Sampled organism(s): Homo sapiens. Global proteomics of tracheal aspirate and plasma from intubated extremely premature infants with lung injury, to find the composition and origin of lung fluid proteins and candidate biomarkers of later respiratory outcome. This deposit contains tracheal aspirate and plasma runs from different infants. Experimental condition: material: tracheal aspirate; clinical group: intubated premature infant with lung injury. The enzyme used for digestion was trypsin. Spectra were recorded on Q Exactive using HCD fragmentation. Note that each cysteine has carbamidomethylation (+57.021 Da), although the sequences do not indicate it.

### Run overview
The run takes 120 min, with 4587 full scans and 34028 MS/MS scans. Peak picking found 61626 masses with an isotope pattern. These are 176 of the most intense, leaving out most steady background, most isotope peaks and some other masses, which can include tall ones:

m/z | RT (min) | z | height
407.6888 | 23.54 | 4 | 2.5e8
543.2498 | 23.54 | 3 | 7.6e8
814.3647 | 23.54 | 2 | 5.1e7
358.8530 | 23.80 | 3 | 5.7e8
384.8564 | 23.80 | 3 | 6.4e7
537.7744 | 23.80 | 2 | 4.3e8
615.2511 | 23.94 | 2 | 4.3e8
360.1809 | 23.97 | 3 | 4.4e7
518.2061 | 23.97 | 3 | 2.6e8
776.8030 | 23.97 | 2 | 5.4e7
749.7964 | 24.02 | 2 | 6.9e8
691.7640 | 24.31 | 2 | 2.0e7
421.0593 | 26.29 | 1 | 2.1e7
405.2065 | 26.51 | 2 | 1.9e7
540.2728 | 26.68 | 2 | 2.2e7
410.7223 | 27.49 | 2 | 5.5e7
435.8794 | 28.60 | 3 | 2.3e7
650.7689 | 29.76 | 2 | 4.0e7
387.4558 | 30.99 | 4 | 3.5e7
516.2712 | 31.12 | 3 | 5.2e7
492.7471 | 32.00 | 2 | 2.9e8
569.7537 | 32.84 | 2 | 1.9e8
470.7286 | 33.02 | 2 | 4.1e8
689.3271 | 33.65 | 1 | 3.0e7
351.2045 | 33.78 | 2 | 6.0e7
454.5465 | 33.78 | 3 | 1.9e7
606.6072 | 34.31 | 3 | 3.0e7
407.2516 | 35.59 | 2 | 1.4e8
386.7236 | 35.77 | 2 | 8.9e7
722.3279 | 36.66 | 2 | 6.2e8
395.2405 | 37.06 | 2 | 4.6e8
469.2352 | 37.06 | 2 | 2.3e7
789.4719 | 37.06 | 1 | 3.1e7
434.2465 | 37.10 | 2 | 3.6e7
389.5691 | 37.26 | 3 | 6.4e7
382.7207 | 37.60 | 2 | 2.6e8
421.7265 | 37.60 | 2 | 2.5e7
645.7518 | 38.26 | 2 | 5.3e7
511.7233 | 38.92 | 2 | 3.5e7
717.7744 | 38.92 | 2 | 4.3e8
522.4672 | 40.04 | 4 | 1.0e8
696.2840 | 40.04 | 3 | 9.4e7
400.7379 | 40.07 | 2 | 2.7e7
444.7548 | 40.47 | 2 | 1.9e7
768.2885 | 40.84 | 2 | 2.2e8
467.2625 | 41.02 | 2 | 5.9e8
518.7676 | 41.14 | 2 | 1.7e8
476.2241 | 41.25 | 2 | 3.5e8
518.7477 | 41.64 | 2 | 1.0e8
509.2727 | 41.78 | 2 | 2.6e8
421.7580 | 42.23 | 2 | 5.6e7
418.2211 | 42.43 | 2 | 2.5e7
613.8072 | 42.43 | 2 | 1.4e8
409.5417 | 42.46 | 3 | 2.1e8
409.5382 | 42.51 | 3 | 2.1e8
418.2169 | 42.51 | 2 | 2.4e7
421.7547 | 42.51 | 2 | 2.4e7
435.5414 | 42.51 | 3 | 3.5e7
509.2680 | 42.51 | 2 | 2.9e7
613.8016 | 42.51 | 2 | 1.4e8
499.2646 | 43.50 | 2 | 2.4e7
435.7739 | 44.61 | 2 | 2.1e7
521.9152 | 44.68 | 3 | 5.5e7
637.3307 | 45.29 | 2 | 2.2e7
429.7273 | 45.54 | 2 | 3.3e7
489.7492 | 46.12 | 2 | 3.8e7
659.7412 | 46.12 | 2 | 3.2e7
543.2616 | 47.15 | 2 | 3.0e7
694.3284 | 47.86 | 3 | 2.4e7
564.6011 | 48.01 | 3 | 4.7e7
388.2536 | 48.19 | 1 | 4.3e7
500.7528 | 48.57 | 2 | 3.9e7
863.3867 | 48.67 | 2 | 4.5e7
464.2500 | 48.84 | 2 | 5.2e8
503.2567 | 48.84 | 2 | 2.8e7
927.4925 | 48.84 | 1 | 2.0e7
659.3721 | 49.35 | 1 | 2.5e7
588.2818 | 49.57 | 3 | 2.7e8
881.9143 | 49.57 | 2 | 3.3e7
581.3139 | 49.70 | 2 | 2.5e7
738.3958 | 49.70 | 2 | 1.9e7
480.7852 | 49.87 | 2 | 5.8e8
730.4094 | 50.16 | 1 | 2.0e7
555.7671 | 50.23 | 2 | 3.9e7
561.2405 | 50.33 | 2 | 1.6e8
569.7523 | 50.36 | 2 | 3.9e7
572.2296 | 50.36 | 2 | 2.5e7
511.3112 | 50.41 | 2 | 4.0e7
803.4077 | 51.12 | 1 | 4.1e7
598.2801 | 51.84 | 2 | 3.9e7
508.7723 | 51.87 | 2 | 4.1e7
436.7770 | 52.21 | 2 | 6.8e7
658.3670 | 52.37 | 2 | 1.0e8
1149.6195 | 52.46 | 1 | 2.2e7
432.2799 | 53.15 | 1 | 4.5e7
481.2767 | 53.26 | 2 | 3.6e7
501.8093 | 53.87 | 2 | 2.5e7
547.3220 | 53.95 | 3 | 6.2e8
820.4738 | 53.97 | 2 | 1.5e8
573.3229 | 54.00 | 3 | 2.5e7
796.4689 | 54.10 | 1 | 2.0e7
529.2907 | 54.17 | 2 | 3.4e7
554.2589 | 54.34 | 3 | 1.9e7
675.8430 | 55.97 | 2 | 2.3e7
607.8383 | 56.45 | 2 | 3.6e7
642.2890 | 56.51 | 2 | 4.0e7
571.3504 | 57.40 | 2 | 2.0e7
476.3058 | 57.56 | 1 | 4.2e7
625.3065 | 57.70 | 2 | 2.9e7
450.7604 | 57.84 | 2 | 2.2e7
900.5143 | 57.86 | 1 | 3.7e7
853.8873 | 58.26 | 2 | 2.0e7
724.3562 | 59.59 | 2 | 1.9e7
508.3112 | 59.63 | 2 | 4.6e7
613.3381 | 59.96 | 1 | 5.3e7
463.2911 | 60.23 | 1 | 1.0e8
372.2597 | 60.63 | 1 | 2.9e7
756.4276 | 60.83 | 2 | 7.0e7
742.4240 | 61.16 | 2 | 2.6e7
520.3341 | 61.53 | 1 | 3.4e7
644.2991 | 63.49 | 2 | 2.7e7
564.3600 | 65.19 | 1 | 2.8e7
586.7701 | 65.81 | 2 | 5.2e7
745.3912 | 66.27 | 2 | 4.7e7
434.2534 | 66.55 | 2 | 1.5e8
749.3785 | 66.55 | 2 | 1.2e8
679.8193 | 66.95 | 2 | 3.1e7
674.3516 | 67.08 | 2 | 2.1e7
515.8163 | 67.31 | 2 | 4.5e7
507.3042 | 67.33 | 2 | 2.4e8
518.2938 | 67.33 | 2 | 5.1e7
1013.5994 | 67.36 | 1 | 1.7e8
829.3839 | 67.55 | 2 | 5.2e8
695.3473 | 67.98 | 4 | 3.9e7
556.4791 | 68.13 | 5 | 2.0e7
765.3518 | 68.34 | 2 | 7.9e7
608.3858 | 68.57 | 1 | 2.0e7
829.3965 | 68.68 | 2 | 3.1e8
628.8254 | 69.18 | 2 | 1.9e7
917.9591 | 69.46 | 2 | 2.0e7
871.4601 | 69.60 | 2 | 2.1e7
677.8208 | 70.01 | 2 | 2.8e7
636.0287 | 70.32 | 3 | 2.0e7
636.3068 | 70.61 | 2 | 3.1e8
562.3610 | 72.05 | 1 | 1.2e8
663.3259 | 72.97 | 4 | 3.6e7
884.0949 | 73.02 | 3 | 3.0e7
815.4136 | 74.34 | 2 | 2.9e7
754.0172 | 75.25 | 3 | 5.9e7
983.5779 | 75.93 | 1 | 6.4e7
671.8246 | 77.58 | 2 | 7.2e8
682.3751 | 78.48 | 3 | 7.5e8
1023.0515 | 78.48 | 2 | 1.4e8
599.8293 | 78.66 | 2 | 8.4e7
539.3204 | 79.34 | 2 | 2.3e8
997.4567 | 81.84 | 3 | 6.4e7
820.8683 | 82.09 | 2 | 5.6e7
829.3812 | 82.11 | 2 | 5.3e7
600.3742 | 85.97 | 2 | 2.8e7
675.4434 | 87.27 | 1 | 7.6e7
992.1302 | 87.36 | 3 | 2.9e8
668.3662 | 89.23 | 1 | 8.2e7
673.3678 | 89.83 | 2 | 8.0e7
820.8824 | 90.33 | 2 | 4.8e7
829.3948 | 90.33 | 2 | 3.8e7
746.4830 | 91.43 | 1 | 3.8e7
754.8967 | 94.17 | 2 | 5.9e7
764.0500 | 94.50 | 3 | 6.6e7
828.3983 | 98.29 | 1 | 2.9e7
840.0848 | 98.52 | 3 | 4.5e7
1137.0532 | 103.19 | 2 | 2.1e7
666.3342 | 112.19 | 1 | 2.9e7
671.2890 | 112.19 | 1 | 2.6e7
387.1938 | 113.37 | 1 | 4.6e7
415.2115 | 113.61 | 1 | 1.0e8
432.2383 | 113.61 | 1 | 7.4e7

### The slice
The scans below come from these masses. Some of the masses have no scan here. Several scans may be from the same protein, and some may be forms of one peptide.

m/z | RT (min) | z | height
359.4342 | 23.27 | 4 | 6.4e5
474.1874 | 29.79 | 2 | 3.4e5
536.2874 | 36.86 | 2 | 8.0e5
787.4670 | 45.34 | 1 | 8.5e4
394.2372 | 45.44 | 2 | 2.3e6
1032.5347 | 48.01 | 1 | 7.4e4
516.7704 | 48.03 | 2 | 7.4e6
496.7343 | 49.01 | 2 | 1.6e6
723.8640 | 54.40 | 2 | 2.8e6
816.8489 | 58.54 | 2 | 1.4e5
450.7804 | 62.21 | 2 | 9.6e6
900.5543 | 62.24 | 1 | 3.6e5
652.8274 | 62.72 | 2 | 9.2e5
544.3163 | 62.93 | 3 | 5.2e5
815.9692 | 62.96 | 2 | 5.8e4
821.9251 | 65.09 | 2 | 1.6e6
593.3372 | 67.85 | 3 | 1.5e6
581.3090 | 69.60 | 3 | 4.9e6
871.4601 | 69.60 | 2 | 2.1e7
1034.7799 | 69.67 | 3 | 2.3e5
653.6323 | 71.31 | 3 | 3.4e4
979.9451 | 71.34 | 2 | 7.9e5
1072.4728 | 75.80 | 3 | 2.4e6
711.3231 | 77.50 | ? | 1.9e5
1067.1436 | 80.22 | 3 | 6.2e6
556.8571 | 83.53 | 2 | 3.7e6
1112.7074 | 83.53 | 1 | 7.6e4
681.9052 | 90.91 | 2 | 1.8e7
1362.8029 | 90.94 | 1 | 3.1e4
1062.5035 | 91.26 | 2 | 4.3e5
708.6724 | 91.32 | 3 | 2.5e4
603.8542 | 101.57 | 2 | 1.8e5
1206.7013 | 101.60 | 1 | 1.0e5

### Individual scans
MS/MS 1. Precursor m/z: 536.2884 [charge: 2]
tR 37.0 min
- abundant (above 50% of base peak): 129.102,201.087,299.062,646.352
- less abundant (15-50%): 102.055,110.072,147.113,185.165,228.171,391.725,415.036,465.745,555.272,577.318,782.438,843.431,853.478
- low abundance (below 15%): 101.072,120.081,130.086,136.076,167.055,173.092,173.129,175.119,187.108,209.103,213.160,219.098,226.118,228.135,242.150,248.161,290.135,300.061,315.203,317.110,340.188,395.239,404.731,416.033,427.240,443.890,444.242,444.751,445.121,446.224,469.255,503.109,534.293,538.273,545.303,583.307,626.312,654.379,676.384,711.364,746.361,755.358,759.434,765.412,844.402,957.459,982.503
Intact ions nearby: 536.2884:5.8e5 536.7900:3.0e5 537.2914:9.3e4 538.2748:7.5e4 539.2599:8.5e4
Fragment annotation: immonium Q (101.072), immonium E (102.055), y2-H2O (201.087), y2 (219.098), b2 (228.171), y3 (290.135), b3 (315.203), int(PEL) (340.188), b7^2 (391.725), b8^2 (427.240), b6 (654.379), b7-NH3 (765.412), b7 (782.438), y8 (844.402), b8 (853.478), b9 (982.503)
Best match: VKSPELQAEA, 99%

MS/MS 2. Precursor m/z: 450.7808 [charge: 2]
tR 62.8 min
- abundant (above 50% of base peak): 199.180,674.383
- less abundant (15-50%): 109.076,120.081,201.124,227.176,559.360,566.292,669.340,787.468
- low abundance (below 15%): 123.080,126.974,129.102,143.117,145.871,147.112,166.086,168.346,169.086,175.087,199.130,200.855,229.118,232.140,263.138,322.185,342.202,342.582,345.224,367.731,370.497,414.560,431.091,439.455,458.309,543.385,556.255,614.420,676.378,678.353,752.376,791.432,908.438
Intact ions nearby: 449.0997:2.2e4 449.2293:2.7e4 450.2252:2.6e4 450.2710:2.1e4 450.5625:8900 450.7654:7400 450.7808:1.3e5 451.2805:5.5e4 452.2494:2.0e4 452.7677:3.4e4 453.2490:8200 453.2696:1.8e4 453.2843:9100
Fragment annotation: a2 (199.180), int(LD-CO) (201.124), b2 (227.176), int(LD) (229.118), y2 (232.140), b3 (342.202), y3 (345.224), y4 (458.309), y5 (559.360), y6 (674.383), y7 (787.468)
Best match: LLDTLLGR, 99%

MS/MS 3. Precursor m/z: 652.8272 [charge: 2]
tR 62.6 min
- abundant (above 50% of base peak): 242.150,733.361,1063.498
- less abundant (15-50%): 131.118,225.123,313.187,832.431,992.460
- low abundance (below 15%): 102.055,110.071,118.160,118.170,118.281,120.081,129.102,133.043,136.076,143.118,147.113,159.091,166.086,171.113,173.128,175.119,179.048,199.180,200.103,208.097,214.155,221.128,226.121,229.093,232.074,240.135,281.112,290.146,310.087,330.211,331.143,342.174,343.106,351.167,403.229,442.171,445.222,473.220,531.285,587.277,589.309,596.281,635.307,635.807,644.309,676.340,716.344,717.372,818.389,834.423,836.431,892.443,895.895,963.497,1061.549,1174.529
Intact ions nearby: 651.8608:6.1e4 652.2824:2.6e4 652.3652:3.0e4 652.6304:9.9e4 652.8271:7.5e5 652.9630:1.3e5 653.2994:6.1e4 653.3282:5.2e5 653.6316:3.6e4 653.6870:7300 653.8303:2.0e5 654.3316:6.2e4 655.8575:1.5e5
Fragment annotation: immonium C(cam) (133.043), immonium W (159.091), y1 (175.119), int(QA) (200.103), a2 (214.155), b2-NH3 (225.123), int(AC) (232.074), b2 (242.150), y2 (290.146), b3 (313.187), int(ACV) (331.143), y3 (403.229), a4 (445.222), b4 (473.220), y10-H2O^2 (587.277), y4 (589.309), y10^2 (596.281), p-NH3^2 (644.309), y5 (676.340), b7 (716.344), y6 (733.361), y7 (832.431), y8 (992.460), y9 (1063.498), y10-NH3 (1174.529)
Best match: LQACVGSWLDR, 99%

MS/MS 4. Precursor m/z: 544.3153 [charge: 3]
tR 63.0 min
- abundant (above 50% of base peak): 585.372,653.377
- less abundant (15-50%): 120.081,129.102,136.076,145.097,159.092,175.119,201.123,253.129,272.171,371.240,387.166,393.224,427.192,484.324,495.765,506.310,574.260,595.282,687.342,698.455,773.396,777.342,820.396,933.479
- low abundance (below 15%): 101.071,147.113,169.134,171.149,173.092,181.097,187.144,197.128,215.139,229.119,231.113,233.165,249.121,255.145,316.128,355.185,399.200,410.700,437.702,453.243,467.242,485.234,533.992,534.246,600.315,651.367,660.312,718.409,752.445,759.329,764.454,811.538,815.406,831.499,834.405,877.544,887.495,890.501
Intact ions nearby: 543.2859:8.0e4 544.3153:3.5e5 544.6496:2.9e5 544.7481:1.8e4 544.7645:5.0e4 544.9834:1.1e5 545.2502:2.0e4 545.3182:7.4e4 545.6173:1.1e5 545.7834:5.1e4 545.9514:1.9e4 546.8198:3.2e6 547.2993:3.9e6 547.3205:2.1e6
Fragment annotation: immonium Q (101.071), y1 (175.119), a2 (201.123), b2 (229.119), y2-NH3 (255.145), y2 (272.171), y3 (371.240), b7^2 (410.700), b8^2 (467.242), y4 (484.324), y5 (585.372), b5 (595.282), y6 (698.455), y7 (811.538), b7 (820.396), b8 (933.479)
Best match: VEQHTPQLLTLVPR, 99%

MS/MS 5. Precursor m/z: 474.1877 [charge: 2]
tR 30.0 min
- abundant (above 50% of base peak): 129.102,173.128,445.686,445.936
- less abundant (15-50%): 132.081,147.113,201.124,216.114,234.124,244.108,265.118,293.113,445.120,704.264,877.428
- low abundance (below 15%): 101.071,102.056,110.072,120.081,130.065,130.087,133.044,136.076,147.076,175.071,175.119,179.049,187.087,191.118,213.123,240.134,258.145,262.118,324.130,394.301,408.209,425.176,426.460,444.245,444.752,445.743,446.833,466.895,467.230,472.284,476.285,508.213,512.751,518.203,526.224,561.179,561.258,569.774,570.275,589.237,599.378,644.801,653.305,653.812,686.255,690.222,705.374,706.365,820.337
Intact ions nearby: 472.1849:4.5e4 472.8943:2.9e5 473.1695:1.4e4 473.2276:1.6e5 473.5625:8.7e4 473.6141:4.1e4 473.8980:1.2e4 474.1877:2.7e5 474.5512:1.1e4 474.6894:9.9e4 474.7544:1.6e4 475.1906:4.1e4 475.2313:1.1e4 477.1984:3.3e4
Fragment annotation: immonium H (110.072), immonium C(cam) (133.044), y1 (179.049), a2 (216.114), b2 (244.108), y4 (518.203), y5 (589.237), y6-H2O (686.255), y6 (704.264)
Best match: GWDAHTTC, 70% or something else, 30%

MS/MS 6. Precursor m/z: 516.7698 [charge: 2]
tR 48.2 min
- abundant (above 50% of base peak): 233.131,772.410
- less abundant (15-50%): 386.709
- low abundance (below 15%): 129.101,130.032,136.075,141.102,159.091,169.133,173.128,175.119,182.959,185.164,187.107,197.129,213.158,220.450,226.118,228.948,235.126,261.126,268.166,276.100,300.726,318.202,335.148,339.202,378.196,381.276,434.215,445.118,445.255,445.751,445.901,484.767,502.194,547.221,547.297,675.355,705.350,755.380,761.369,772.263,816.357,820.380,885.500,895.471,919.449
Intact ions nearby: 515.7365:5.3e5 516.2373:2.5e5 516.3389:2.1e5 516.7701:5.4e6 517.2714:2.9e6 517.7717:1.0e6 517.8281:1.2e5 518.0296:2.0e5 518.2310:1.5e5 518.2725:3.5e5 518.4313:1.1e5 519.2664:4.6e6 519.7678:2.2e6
Fragment annotation: y1 (175.119), int(LV-CO) (185.164), b2-CH4SO (197.129), int(LV) (213.158), int(PQ) (226.118), a2 (233.131), b2 (261.126), y2 (335.148), int(LPQ) (339.202), y6-NH3^2 (378.196), y6^2 (386.709), y3 (434.215), p-CH4SO^2 (484.767), y4 (547.297), y5 (675.355), y6-NH3 (755.380), y6 (772.410), y7 (885.500)
Best match: M(ox)LPQLVCR, 99%

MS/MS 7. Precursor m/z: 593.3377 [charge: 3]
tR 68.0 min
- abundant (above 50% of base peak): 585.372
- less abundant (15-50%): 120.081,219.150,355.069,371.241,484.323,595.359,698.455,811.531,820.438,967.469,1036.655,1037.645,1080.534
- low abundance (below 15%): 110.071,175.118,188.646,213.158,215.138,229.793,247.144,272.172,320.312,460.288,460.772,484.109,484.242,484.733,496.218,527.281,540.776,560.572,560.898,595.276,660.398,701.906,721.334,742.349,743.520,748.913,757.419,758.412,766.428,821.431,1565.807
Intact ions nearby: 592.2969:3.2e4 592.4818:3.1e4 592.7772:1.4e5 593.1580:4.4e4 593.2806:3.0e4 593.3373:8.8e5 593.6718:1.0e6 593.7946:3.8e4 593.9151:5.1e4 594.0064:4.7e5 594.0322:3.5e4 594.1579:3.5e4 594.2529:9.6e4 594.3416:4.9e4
Compared with scan 4, the neutral mass is about 147.07 Da heavier. Recurring here: scan 4's y1, y2, y3, y4, y5, y6 and y7. Shifted by that mass, divided by the ion's charge: scan 4's b5 to 742.349 (b6 here), b7 to 967.469 (b8 here), b7^2 to 484.242 (b8^2 here), b8 to 1080.534 (b9 here), b8^2 to 540.776 (b9^2 here).
Fragment annotation: immonium H (110.071), immonium F (120.081), y1 (175.118), int(LV) (213.158), int(LT) (215.138), a2 (219.150), b2 (247.144), y2 (272.172), y3 (371.241), b8^2 (484.242), y4 (484.323), int(EQHT) (496.218), b9^2 (540.776), y5 (585.372), y6 (698.455), y12^2 (701.906), b6 (742.349), y13-H2O^2 (757.419), y13^2 (766.428), y7 (811.531), b8 (967.469), y9 (1036.655), b9 (1080.534)
Best match: FVEQHTPQLLTLVPR, 99%

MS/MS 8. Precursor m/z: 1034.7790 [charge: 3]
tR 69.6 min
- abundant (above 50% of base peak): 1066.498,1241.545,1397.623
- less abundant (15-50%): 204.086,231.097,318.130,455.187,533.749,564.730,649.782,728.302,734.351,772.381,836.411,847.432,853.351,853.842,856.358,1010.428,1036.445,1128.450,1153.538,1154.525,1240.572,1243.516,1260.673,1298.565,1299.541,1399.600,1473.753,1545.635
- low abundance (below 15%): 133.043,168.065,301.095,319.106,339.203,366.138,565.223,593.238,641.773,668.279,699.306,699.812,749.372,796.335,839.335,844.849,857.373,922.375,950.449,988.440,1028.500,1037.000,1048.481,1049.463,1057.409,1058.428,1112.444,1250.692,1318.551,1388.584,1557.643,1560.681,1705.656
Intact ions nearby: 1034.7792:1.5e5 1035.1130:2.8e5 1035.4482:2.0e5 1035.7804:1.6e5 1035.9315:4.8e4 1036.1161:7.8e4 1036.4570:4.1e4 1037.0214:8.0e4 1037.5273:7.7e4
Fragment annotation: immonium C(cam) (133.043), y2 (231.097), int(CGT-H2O) (301.095), y3 (318.130), int(CGT) (319.106), int(PLQ) (339.203), y4 (455.187), y9^2 (533.749), b10^2 (564.730), b12^2 (649.782), b6 (668.279), b13^2 (699.306), b13^2 iso1 (699.812), y6 (728.302), int(PLQCIH) (749.372), y7-NH3 (839.335), y15-NH3^2 (844.849), y15^2 (853.351), y7 (856.358), y9-H2O (1048.481), y9-NH3 (1049.463), b9 (1057.409), b20-H2O^2 (1058.428), y9 (1066.498), b10 (1128.450), y10 (1153.538), y11 (1240.572), b11 (1241.545), b12 (1298.565), b13 (1397.623), b14 (1557.643)
Best match: GWDAHTTCQALGVCGTM(ox)SSPLQCIHSPD, 99%

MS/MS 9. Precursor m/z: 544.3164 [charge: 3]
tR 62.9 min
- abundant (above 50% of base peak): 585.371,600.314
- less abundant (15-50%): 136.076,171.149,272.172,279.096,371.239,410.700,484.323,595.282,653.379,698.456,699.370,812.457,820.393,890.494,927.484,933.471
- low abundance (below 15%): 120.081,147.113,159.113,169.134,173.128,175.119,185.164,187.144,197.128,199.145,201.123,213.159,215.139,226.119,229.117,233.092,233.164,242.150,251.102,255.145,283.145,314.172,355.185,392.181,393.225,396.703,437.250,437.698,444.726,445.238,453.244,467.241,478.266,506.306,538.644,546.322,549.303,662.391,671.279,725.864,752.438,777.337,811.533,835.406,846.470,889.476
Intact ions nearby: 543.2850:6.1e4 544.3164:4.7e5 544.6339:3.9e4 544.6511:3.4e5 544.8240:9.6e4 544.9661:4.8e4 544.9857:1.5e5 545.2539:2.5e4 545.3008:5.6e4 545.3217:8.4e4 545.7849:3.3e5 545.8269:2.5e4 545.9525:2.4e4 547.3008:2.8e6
Same precursor as scan 4 and at about the same time. Recurring here: that scan's b8^2, y1, y2, y3, y4, y5, y6 and y7.
Fragment annotation: int(VP-CO) (169.134), y1 (175.119), int(LV-CO) (185.164), int(LT-CO) (187.144), int(VP) (197.128), a2 (201.123), int(LV) (213.159), int(LT) (215.139), int(PQ) (226.119), b2 (229.117), int(QL) (242.150), y2-NH3 (255.145), y2 (272.172), y3 (371.239), b7^2 (410.700), b8^2 (467.241), y4 (484.323), y5 (585.371), b5 (595.282), y6 (698.456), y7 (811.533), b7 (820.393), b8 (933.471)
Best match: VEQHTPQLLTLVPR, 99%

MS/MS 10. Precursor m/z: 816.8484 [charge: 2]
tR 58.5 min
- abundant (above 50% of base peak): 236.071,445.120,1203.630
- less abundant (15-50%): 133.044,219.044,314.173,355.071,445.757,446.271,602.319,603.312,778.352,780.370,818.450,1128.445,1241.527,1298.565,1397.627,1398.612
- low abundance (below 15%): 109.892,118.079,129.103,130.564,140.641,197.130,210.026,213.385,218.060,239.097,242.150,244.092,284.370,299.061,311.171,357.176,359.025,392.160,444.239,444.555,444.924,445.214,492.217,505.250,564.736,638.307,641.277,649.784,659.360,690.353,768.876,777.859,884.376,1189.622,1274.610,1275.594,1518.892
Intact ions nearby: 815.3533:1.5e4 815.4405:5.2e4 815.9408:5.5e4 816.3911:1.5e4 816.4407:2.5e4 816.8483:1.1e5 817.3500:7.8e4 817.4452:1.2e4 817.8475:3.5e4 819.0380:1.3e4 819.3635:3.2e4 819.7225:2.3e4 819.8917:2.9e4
Compared with scan 8, this peptide measures about 1469.63 Da lighter. The peaks in common include scan 8's b10, b10^2, b11, b12, b12^2 and b13.
Fragment annotation: immonium C(cam) (133.044), y2-H2O (218.060), y2 (236.071), int(ALG) (242.150), y4 (392.160), y5 (505.250), b10^2 (564.736), b12-NH3^2 (641.277), b12^2 (649.784), b10 (1128.445), b11 (1241.527), b12 (1298.565), b13 (1397.627)
Best match: GWDAHTTCQALGVCG, 70% or something else, 30%

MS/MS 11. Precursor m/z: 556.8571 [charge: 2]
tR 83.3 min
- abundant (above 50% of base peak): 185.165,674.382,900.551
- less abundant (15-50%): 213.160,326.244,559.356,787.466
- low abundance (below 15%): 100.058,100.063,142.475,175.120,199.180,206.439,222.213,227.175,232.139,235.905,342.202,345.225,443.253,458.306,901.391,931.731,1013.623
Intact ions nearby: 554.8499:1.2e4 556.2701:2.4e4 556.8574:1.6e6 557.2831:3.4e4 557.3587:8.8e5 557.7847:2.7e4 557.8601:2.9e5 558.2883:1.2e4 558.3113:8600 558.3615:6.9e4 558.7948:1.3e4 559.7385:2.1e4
Compared with scan 2, the neutral mass is about 212.15 Da heavier. The peaks in common include scan 2's y2, y3, y4, y5, y6 and y7.
Fragment annotation: y1 (175.120), a2 (185.165), int(IL-CO) (199.180), b2 (213.160), int(IL) (227.175), y2 (232.139), b3 (326.244), int(LLD) (342.202), y3 (345.225), int(LLDT) (443.253), y4 (458.306), y5 (559.356), y6 (674.382), y7 (787.466), y8 (900.551)
Best match: VILLDTLLGR, 99%

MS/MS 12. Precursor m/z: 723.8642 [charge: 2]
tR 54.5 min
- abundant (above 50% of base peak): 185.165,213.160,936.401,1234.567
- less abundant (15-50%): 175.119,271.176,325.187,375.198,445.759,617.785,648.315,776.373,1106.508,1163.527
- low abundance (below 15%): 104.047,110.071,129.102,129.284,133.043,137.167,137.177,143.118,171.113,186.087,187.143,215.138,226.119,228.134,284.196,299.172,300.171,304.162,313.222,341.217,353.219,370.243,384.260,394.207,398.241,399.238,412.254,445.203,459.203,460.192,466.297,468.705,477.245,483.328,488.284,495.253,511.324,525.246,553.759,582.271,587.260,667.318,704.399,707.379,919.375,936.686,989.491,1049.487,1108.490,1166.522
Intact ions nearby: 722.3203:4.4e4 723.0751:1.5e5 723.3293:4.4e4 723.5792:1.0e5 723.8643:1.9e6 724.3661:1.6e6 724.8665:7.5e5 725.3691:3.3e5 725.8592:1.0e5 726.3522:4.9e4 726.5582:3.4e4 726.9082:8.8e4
Fragment annotation: immonium C(cam) (133.043), int(VA-CO) (143.118), int(VA) (171.113), y1 (175.119), a2 (185.165), int(AGG) (186.087), b2 (213.160), int(VAG) (228.134), b3 (284.196), int(AGGI) (299.172), y2 (304.162), a4 (313.222), b4 (341.217), a5 (370.243), y3 (375.198), b5 (398.241), int(GICQ) (459.203), y7-NH3^2 (460.192), y7^2 (468.705), a6 (483.328), y4 (488.284), b6 (511.324), y8^2 (525.246), y9^2 (553.759), y10^2 (582.271), y11^2 (617.785), y5 (648.315), y12^2 (667.318), y6 (776.373), y7-NH3 (919.375), y7 (936.401), y8 (1049.487), y9 (1106.508), y10 (1163.527), y11 (1234.567)
Best match: LVAGGICQCLAER, 99%

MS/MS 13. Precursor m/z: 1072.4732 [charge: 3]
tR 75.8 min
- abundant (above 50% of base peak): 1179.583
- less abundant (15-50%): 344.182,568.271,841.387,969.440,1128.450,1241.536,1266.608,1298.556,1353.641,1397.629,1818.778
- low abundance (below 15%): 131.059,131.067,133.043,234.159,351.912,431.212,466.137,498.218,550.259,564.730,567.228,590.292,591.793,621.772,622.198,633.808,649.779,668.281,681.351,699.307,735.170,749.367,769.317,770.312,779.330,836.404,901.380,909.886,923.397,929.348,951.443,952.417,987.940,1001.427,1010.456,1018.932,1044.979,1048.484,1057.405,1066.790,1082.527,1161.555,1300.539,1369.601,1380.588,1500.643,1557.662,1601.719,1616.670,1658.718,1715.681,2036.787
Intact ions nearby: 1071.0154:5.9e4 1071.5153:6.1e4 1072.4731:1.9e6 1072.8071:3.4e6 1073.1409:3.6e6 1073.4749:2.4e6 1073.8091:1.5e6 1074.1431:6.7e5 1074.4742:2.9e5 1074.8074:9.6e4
Compared with scan 8, this peptide measures about 113.08 Da heavier. Shared peaks include that scan's b10, b10^2, b11, b12, b12^2, b13, b13^2 and b14. Shifted by that mass: scan 8's y2 to 344.182 (y3 here), y3 to 431.212 (y4 here), y4 to 568.271 (y5 here), y6 to 841.387 (y7 here), y7 to 969.440 (y8 here).
Fragment annotation: immonium C(cam) (133.043), y3 (344.182), y4 (431.212), y5-H2O (550.259), b10^2 (564.730), b5 (567.228), y5 (568.271), y10^2 (590.292), y11^2 (633.808), b12^2 (649.779), b6 (668.281), y6 (681.351), b13^2 (699.307), b7 (769.317), b14-H2O^2 (770.312), b14^2 (779.330), y7 (841.387), y16-NH3^2 (901.380), y16^2 (909.886), b8 (929.348), y8-H2O (951.443), y8-NH3 (952.417), y8 (969.440), y18^2 (987.940), b19^2 (1018.932), b9 (1057.405), p-NH3^3 (1066.790), y9 (1082.527), b10 (1128.450), y10-H2O (1161.555), y10 (1179.583), b11 (1241.536), y11 (1266.608), b12 (1298.556), y12 (1353.641), b13-NH3 (1380.588), b13 (1397.629), b14 (1557.662), y14 (1601.719), y16 (1818.778), b19 (2036.787)
Best match: GWDAHTTCQALGVCGTM(ox)SSPLQCIHSPDL, 99%

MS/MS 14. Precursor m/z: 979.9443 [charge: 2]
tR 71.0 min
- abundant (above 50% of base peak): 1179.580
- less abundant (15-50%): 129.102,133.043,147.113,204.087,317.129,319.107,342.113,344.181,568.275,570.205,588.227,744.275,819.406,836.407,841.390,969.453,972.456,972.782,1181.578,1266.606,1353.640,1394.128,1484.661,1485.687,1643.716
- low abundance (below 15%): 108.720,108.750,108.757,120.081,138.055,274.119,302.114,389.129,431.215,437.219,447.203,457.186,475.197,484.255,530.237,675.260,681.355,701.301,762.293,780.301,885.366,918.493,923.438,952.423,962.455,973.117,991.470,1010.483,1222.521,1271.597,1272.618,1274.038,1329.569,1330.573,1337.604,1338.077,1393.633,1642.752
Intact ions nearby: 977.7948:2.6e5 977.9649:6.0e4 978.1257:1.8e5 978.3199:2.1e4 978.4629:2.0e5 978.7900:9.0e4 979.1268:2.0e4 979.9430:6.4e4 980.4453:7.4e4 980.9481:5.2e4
Relative to scan 13, the neutral mass is about 1256.52 Da lighter. Recurring here: that scan's y4, y5, y6, y7, y8, y10, y11 and y12.
Fragment annotation: a2 (129.102), immonium C(cam) (133.043), int(CI) (274.119), b3 (317.129), int(CGT) (319.107), y3 (344.181), y4 (431.215), a5 (447.203), b5-H2O (457.186), b5 (475.197), y5 (568.275), b6-H2O (588.227), b7-H2O (675.260), y6 (681.355), b8-H2O (762.293), b8 (780.301), y7 (841.390), y8-NH3 (952.423), y8 (969.453), y10 (1179.580), y11 (1266.606), y12 (1353.640), y13 (1484.661), y15 (1642.752)
Best match: GVCGTMSSPLQCIHSPDL, 99%

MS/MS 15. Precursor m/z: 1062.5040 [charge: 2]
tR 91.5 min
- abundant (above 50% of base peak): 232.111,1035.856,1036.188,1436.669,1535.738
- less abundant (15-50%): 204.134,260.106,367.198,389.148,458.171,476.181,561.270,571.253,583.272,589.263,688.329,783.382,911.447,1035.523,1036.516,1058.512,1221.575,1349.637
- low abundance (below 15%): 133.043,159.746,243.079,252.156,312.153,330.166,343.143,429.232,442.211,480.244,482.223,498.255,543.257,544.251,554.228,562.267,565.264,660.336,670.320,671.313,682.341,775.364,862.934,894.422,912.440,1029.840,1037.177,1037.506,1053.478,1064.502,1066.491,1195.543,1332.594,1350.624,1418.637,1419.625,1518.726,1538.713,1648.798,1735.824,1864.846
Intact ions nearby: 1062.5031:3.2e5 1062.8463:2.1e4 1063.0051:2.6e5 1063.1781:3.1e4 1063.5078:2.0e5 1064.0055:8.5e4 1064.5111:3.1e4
Fragment annotation: a1 (133.043), y2 (204.134), a2 (232.111), b2 (260.106), int(ESL-H2O) (312.153), int(ESL) (330.166), y3 (367.198), b3 (389.148), int(VESL) (429.232), b4-H2O (458.171), b4 (476.181), y4 (482.223), a5 (561.270), y5-H2O (565.264), b5-H2O (571.253), y5 (583.272), b5 (589.263), a6 (660.336), b6-H2O (670.320), y6 (682.341), b6 (688.329), b7 (775.364), y7 (783.382), y8-NH3 (894.422), y8 (911.447), y9 (1058.512), b9 (1066.491), b10-H2O (1195.543), y10 (1221.575), y11-NH3 (1332.594), y11 (1349.637), y12-NH3 (1419.625), y12 (1436.669), y13-NH3 (1518.726), y13 (1535.738)
Best match: CVESLVSQYFQTVTDYGK, 99%

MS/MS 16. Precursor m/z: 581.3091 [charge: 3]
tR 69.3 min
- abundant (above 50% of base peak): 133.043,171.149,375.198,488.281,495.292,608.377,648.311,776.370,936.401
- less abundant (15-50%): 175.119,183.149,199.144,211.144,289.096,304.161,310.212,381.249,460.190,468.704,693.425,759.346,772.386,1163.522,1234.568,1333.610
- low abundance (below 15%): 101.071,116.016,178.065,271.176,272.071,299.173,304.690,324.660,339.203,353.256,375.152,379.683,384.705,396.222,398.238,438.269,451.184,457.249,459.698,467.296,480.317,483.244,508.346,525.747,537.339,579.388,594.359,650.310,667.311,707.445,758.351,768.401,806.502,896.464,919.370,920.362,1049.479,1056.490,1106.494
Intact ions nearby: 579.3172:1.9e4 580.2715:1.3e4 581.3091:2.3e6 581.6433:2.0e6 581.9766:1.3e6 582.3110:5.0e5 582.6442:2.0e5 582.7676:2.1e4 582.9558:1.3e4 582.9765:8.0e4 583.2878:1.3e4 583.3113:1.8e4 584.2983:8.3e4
Relative to scan 12, this peptide measures about 295.19 Da heavier. The peaks in common include that scan's y6, y7, y7^2, y8, y9, y10, y11 and y12^2. Shifted by that mass: that scan's b2 to 508.346 (b5 here), b3 to 579.388 (b6 here), b5 to 693.425 (b8 here), b6 to 806.502 (b9 here).
Fragment annotation: immonium Q (101.071), immonium C(cam) (133.043), a2 (171.149), y1 (175.119), int(PL-CO) (183.149), b2 (199.144), int(PL) (211.144), int(CQ) (289.096), y2 (304.161), int(VPL) (310.212), y5^2 (324.660), y3 (375.198), y6-H2O^2 (379.683), int(PLVA) (381.249), int(PLVAG) (438.269), y7-H2O^2 (459.698), y7-NH3^2 (460.190), y7^2 (468.704), y4 (488.281), int(PLVAGG) (495.292), b5 (508.346), b6 (579.388), y5 (648.311), y12^2 (667.311), b8 (693.425), y6-H2O (758.351), y6-NH3 (759.346), y14^2 (772.386), y6 (776.370), b9 (806.502), y7-NH3 (919.370), y7 (936.401), y8 (1049.479), y9 (1106.494), y10 (1163.522), y11 (1234.568), y12 (1333.610)
Best match: VVPLVAGGICQCLAER, 99%

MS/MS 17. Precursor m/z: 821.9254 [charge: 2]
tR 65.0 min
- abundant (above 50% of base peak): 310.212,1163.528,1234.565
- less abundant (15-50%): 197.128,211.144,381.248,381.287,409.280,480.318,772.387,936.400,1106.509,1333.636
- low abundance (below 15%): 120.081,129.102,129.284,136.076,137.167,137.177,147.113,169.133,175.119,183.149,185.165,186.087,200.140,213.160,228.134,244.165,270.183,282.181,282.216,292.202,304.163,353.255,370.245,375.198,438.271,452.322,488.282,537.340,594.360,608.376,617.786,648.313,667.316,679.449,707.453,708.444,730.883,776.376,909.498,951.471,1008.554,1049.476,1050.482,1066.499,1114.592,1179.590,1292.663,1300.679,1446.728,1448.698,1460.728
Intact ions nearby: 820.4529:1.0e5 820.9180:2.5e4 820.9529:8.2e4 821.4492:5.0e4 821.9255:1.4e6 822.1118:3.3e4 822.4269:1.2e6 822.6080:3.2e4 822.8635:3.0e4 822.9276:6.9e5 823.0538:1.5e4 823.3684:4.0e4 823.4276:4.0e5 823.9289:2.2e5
Relative to scan 16, the neutral mass is about 99.07 Da lighter. The peaks in common include that scan's y7, y8, y9, y10, y11, y12, y12^2 and y14^2. Shifted by that mass: scan 16's b5 to 409.280 (b4 here), b6 to 480.318 (b5 here), b8 to 594.360 (b7 here).
Fragment annotation: a2 (169.133), y1 (175.119), int(PL-CO) (183.149), int(LV-CO) (185.165), int(AGG) (186.087), b2 (197.128), int(PL) (211.144), int(LV) (213.160), int(VAG) (228.134), a3 (282.216), b3-H2O (292.202), y2 (304.163), b3 (310.212), y3 (375.198), int(PLVA) (381.248), a4 (381.287), b4 (409.280), int(PLVAG) (438.271), a5 (452.322), b5 (480.318), y4 (488.282), b6 (537.340), b7 (594.360), y11^2 (617.786), y5 (648.313), y12^2 (667.316), y14^2 (772.387), y6 (776.376), y7 (936.400), y8 (1049.476), y8 iso1 (1050.482), y9 (1106.509), y10 (1163.528), y11 (1234.565), y12 (1333.636), y13 (1446.728)
Best match: VPLVAGGICQCLAER, 99%

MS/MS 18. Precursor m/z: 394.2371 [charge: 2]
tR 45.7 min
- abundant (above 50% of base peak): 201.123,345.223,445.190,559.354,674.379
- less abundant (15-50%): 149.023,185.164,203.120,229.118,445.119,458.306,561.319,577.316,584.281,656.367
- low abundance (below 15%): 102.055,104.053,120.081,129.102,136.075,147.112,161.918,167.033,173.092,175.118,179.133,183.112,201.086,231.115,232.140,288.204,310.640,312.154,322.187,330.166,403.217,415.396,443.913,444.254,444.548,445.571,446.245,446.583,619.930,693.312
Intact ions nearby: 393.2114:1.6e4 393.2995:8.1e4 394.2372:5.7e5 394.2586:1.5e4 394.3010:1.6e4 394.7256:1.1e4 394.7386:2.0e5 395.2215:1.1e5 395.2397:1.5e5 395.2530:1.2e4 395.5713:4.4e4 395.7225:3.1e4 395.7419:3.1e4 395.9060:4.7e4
Compared with scan 2, the neutral mass is about 113.09 Da lighter. Shared peaks include scan 2's y2, y3, y4, y5 and y6. Shifted by that mass: scan 2's b3 to 229.118 (b2 here).
Fragment annotation: y1 (175.118), a2 (201.123), b2 (229.118), y2 (232.140), b3-H2O (312.154), b3 (330.166), y3 (345.223), y4 (458.306), y5 (559.354), y6-H2O (656.367), y6 (674.379)
Best match: LDTLLGR, 99%

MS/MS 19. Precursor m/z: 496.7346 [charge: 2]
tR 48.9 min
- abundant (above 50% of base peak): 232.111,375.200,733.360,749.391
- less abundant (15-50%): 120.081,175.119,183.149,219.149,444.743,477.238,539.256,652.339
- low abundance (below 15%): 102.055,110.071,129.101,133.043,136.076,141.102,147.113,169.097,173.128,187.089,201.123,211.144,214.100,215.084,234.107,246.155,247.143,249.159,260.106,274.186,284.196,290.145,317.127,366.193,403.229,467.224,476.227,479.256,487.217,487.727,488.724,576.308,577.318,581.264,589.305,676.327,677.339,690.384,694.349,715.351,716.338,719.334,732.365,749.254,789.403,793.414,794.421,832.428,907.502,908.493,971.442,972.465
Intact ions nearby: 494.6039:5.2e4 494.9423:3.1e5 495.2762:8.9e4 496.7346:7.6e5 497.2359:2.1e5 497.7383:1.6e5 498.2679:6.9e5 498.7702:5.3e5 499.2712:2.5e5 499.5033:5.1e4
Relative to scan 3, this peptide measures about 312.19 Da lighter. Recurring here: that scan's y1, y2, y3, y4, y6 and y7.
Fragment annotation: a1 (133.043), y1 (175.119), a2 (232.111), b2 (260.106), y2 (290.145), b3 (317.127), y3 (403.229), p-H2O^2 (487.727), y4 (589.305), y6-H2O (715.351), y6-NH3 (716.338), y6 (733.360), y7 (832.428)
Best match: CVGSWLDR, 99%

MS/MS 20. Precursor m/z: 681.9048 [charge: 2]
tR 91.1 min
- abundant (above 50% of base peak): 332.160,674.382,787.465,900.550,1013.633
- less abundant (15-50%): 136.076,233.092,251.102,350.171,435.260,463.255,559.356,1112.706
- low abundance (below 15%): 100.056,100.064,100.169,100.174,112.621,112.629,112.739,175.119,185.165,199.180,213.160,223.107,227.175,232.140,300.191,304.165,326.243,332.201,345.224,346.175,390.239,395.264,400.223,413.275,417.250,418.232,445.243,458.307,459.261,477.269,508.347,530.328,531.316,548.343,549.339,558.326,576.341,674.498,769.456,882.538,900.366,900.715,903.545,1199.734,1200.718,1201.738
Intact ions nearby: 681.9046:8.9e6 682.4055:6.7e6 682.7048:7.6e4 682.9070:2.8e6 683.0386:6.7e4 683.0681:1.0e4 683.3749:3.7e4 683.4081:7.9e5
Relative to scan 11, this peptide measures about 250.10 Da heavier. Recurring here: scan 11's y1, y2, y3, y4, y5, y6, y7 and y8. Shifted by that mass: scan 11's b2 to 463.255 (b4 here), b3 to 576.341 (b5 here).
Fragment annotation: immonium Y (136.076), y1 (175.119), int(VI-CO) (185.165), int(IL-CO) (199.180), int(VI) (213.160), a2 (223.107), int(IL) (227.175), y2 (232.140), b2-H2O (233.092), b2 (251.102), int(SVI) (300.191), int(VIL) (326.243), b3-H2O (332.160), y3 (345.224), b3 (350.171), int(SVIL) (413.275), a4 (435.260), b4-H2O (445.243), y4 (458.307), b4 (463.255), y10-NH3^2 (548.343), b5-H2O (558.326), y5 (559.356), b5 (576.341), y6 (674.382), y7-H2O (769.456), y7 (787.465), y8-H2O (882.538), y8 (900.550), y9 (1013.633), y10 (1112.706), y11 (1199.734)
Best match: YSVILLDTLLGR, 99%

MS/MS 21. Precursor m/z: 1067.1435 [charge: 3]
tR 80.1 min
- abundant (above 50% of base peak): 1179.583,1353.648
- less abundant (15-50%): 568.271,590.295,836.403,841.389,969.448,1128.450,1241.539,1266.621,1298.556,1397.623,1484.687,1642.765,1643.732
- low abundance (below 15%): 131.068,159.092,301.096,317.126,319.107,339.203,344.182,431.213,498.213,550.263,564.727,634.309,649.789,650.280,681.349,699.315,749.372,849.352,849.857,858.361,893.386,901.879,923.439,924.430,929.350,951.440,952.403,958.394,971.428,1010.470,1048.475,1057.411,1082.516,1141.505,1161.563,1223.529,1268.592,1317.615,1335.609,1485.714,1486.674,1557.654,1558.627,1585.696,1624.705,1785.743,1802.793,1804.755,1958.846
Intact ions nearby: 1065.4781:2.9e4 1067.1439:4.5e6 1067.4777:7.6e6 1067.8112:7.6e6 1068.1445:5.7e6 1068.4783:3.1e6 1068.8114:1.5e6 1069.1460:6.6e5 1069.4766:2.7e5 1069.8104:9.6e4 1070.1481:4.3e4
Relative to scan 13, the neutral mass is about 15.99 Da lighter. Recurring here: scan 13's y6, y7, y8, y9, y10, y10^2, y11 and y12. Shifted by that mass: scan 13's y16 to 1802.793.
Fragment annotation: immonium W (159.092), int(CGT-H2O) (301.096), int(GVC) (317.126), int(CGT) (319.107), int(PLQ) (339.203), y3 (344.182), y4 (431.213), int(CIHS) (498.213), y5-H2O (550.263), b10^2 (564.727), y5 (568.271), y10^2 (590.295), b12^2 (649.789), b6-H2O (650.280), y6 (681.349), b13^2 (699.315), int(PLQCIH) (749.372), y7 (841.389), b16-H2O^2 (849.352), b16-NH3^2 (849.857), b16^2 (858.361), y16-NH3^2 (893.386), b8 (929.350), y17^2 (951.440), y8-NH3 (952.403), b18-H2O^2 (958.394), y8 (969.448), y18-NH3^2 (971.428), b9 (1057.411), y9 (1082.516), b10 (1128.450), y10-H2O (1161.563), y10 (1179.583), b11-H2O (1223.529), b11 (1241.539), y11 (1266.621), b12 (1298.556), y12 (1353.648), b13 (1397.623), y13 (1484.687), b14 (1557.654), y15 (1642.765), y16-NH3 (1785.743), y16 (1802.793), y18 (1958.846)
Best match: GWDAHTTCQALGVCGTMSSPLQCIHSPDL, 99%

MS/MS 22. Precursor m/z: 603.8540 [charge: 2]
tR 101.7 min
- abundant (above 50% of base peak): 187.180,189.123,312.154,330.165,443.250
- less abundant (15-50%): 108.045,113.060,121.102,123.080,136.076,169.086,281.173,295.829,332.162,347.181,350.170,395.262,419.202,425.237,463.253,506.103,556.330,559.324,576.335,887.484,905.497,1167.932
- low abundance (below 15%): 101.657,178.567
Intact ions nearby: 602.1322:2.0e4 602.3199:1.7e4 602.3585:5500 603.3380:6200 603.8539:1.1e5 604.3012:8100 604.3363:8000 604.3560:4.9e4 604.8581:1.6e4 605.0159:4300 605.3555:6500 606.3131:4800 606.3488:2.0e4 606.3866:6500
Compared with scan 20, the neutral mass is about 156.10 Da lighter. Shared peaks include that scan's b3, b4 and b5. Shifted by that mass: that scan's y3 to 189.123 (y2 here).
Fragment annotation: immonium Y (136.076), y2 (189.123), int(LDT-H2O) (312.154), int(LDT) (330.165), b3-H2O (332.162), b3 (350.170), int(LLDT) (443.250), b4 (463.253), b5 (576.335), b8-H2O (887.484), b8 (905.497)
Best match: YSVILLDTLLG, 99%

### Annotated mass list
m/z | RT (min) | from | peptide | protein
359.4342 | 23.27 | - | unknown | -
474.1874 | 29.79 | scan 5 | GWDAHTTC (uncertain) | SFTPB, if the peptide is right
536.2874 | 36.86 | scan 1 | VKSPELQAEA | APOA2
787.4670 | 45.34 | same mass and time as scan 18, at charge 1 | LDTLLGR | SFTPB
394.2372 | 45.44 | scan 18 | LDTLLGR | SFTPB
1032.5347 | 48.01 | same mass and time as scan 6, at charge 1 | M(ox)LPQLVCR | SFTPB
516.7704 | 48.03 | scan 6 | M(ox)LPQLVCR | SFTPB
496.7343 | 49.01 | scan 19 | CVGSWLDR | SFTPB
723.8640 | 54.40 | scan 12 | LVAGGICQCLAER | SFTPB
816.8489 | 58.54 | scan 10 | GWDAHTTCQALGVCG (uncertain) | SFTPB, if the peptide is right
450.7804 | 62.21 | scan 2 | LLDTLLGR | SFTPB
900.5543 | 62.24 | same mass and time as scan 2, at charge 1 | LLDTLLGR | SFTPB
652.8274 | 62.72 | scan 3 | LQACVGSWLDR | SFTPB
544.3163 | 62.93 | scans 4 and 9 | VEQHTPQLLTLVPR | SFTPB
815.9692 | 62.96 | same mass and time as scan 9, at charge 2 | VEQHTPQLLTLVPR | SFTPB
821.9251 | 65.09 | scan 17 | VPLVAGGICQCLAER | SFTPB
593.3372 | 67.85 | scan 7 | FVEQHTPQLLTLVPR | SFTPB
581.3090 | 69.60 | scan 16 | VVPLVAGGICQCLAER | SFTPB
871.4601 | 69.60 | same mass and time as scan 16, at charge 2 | VVPLVAGGICQCLAER | SFTPB
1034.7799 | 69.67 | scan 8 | GWDAHTTCQALGVCGTM(ox)SSPLQCIHSPD | SFTPB
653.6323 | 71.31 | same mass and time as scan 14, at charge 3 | GVCGTMSSPLQCIHSPDL | SFTPB
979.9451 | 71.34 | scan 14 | GVCGTMSSPLQCIHSPDL | SFTPB
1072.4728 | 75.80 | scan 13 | GWDAHTTCQALGVCGTM(ox)SSPLQCIHSPDL | SFTPB
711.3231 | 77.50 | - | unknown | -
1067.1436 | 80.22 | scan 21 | GWDAHTTCQALGVCGTMSSPLQCIHSPDL | SFTPB
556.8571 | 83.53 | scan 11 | VILLDTLLGR | SFTPB
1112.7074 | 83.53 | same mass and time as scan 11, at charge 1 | VILLDTLLGR | SFTPB
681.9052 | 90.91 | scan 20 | YSVILLDTLLGR | SFTPB
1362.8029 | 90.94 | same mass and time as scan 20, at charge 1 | YSVILLDTLLGR | SFTPB
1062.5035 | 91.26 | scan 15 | CVESLVSQYFQTVTDYGK | APOA2
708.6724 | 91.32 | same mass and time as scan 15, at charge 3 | CVESLVSQYFQTVTDYGK | APOA2
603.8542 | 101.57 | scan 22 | YSVILLDTLLG | SFTPB
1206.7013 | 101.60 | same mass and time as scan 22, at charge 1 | YSVILLDTLLG | SFTPB

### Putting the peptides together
- Scans 1 and 15: 2 peptides of Apolipoprotein A-II (APOA2, P02652). These scans cover residues 29-46 and 52-61 of its 100 residues.
- Scans 2, 3, 4, 6, 7, 8, 9, 11, 12, 13, 14, 16, 17, 18, 19, 20, 21 and 22: 16 peptides of Pulmonary surfactant-associated protein B (SFTPB, P07988). These scans cover residues 237-272, 322-332 and 338-381 of its 381 residues. Scans 5 and 10 may belong here too.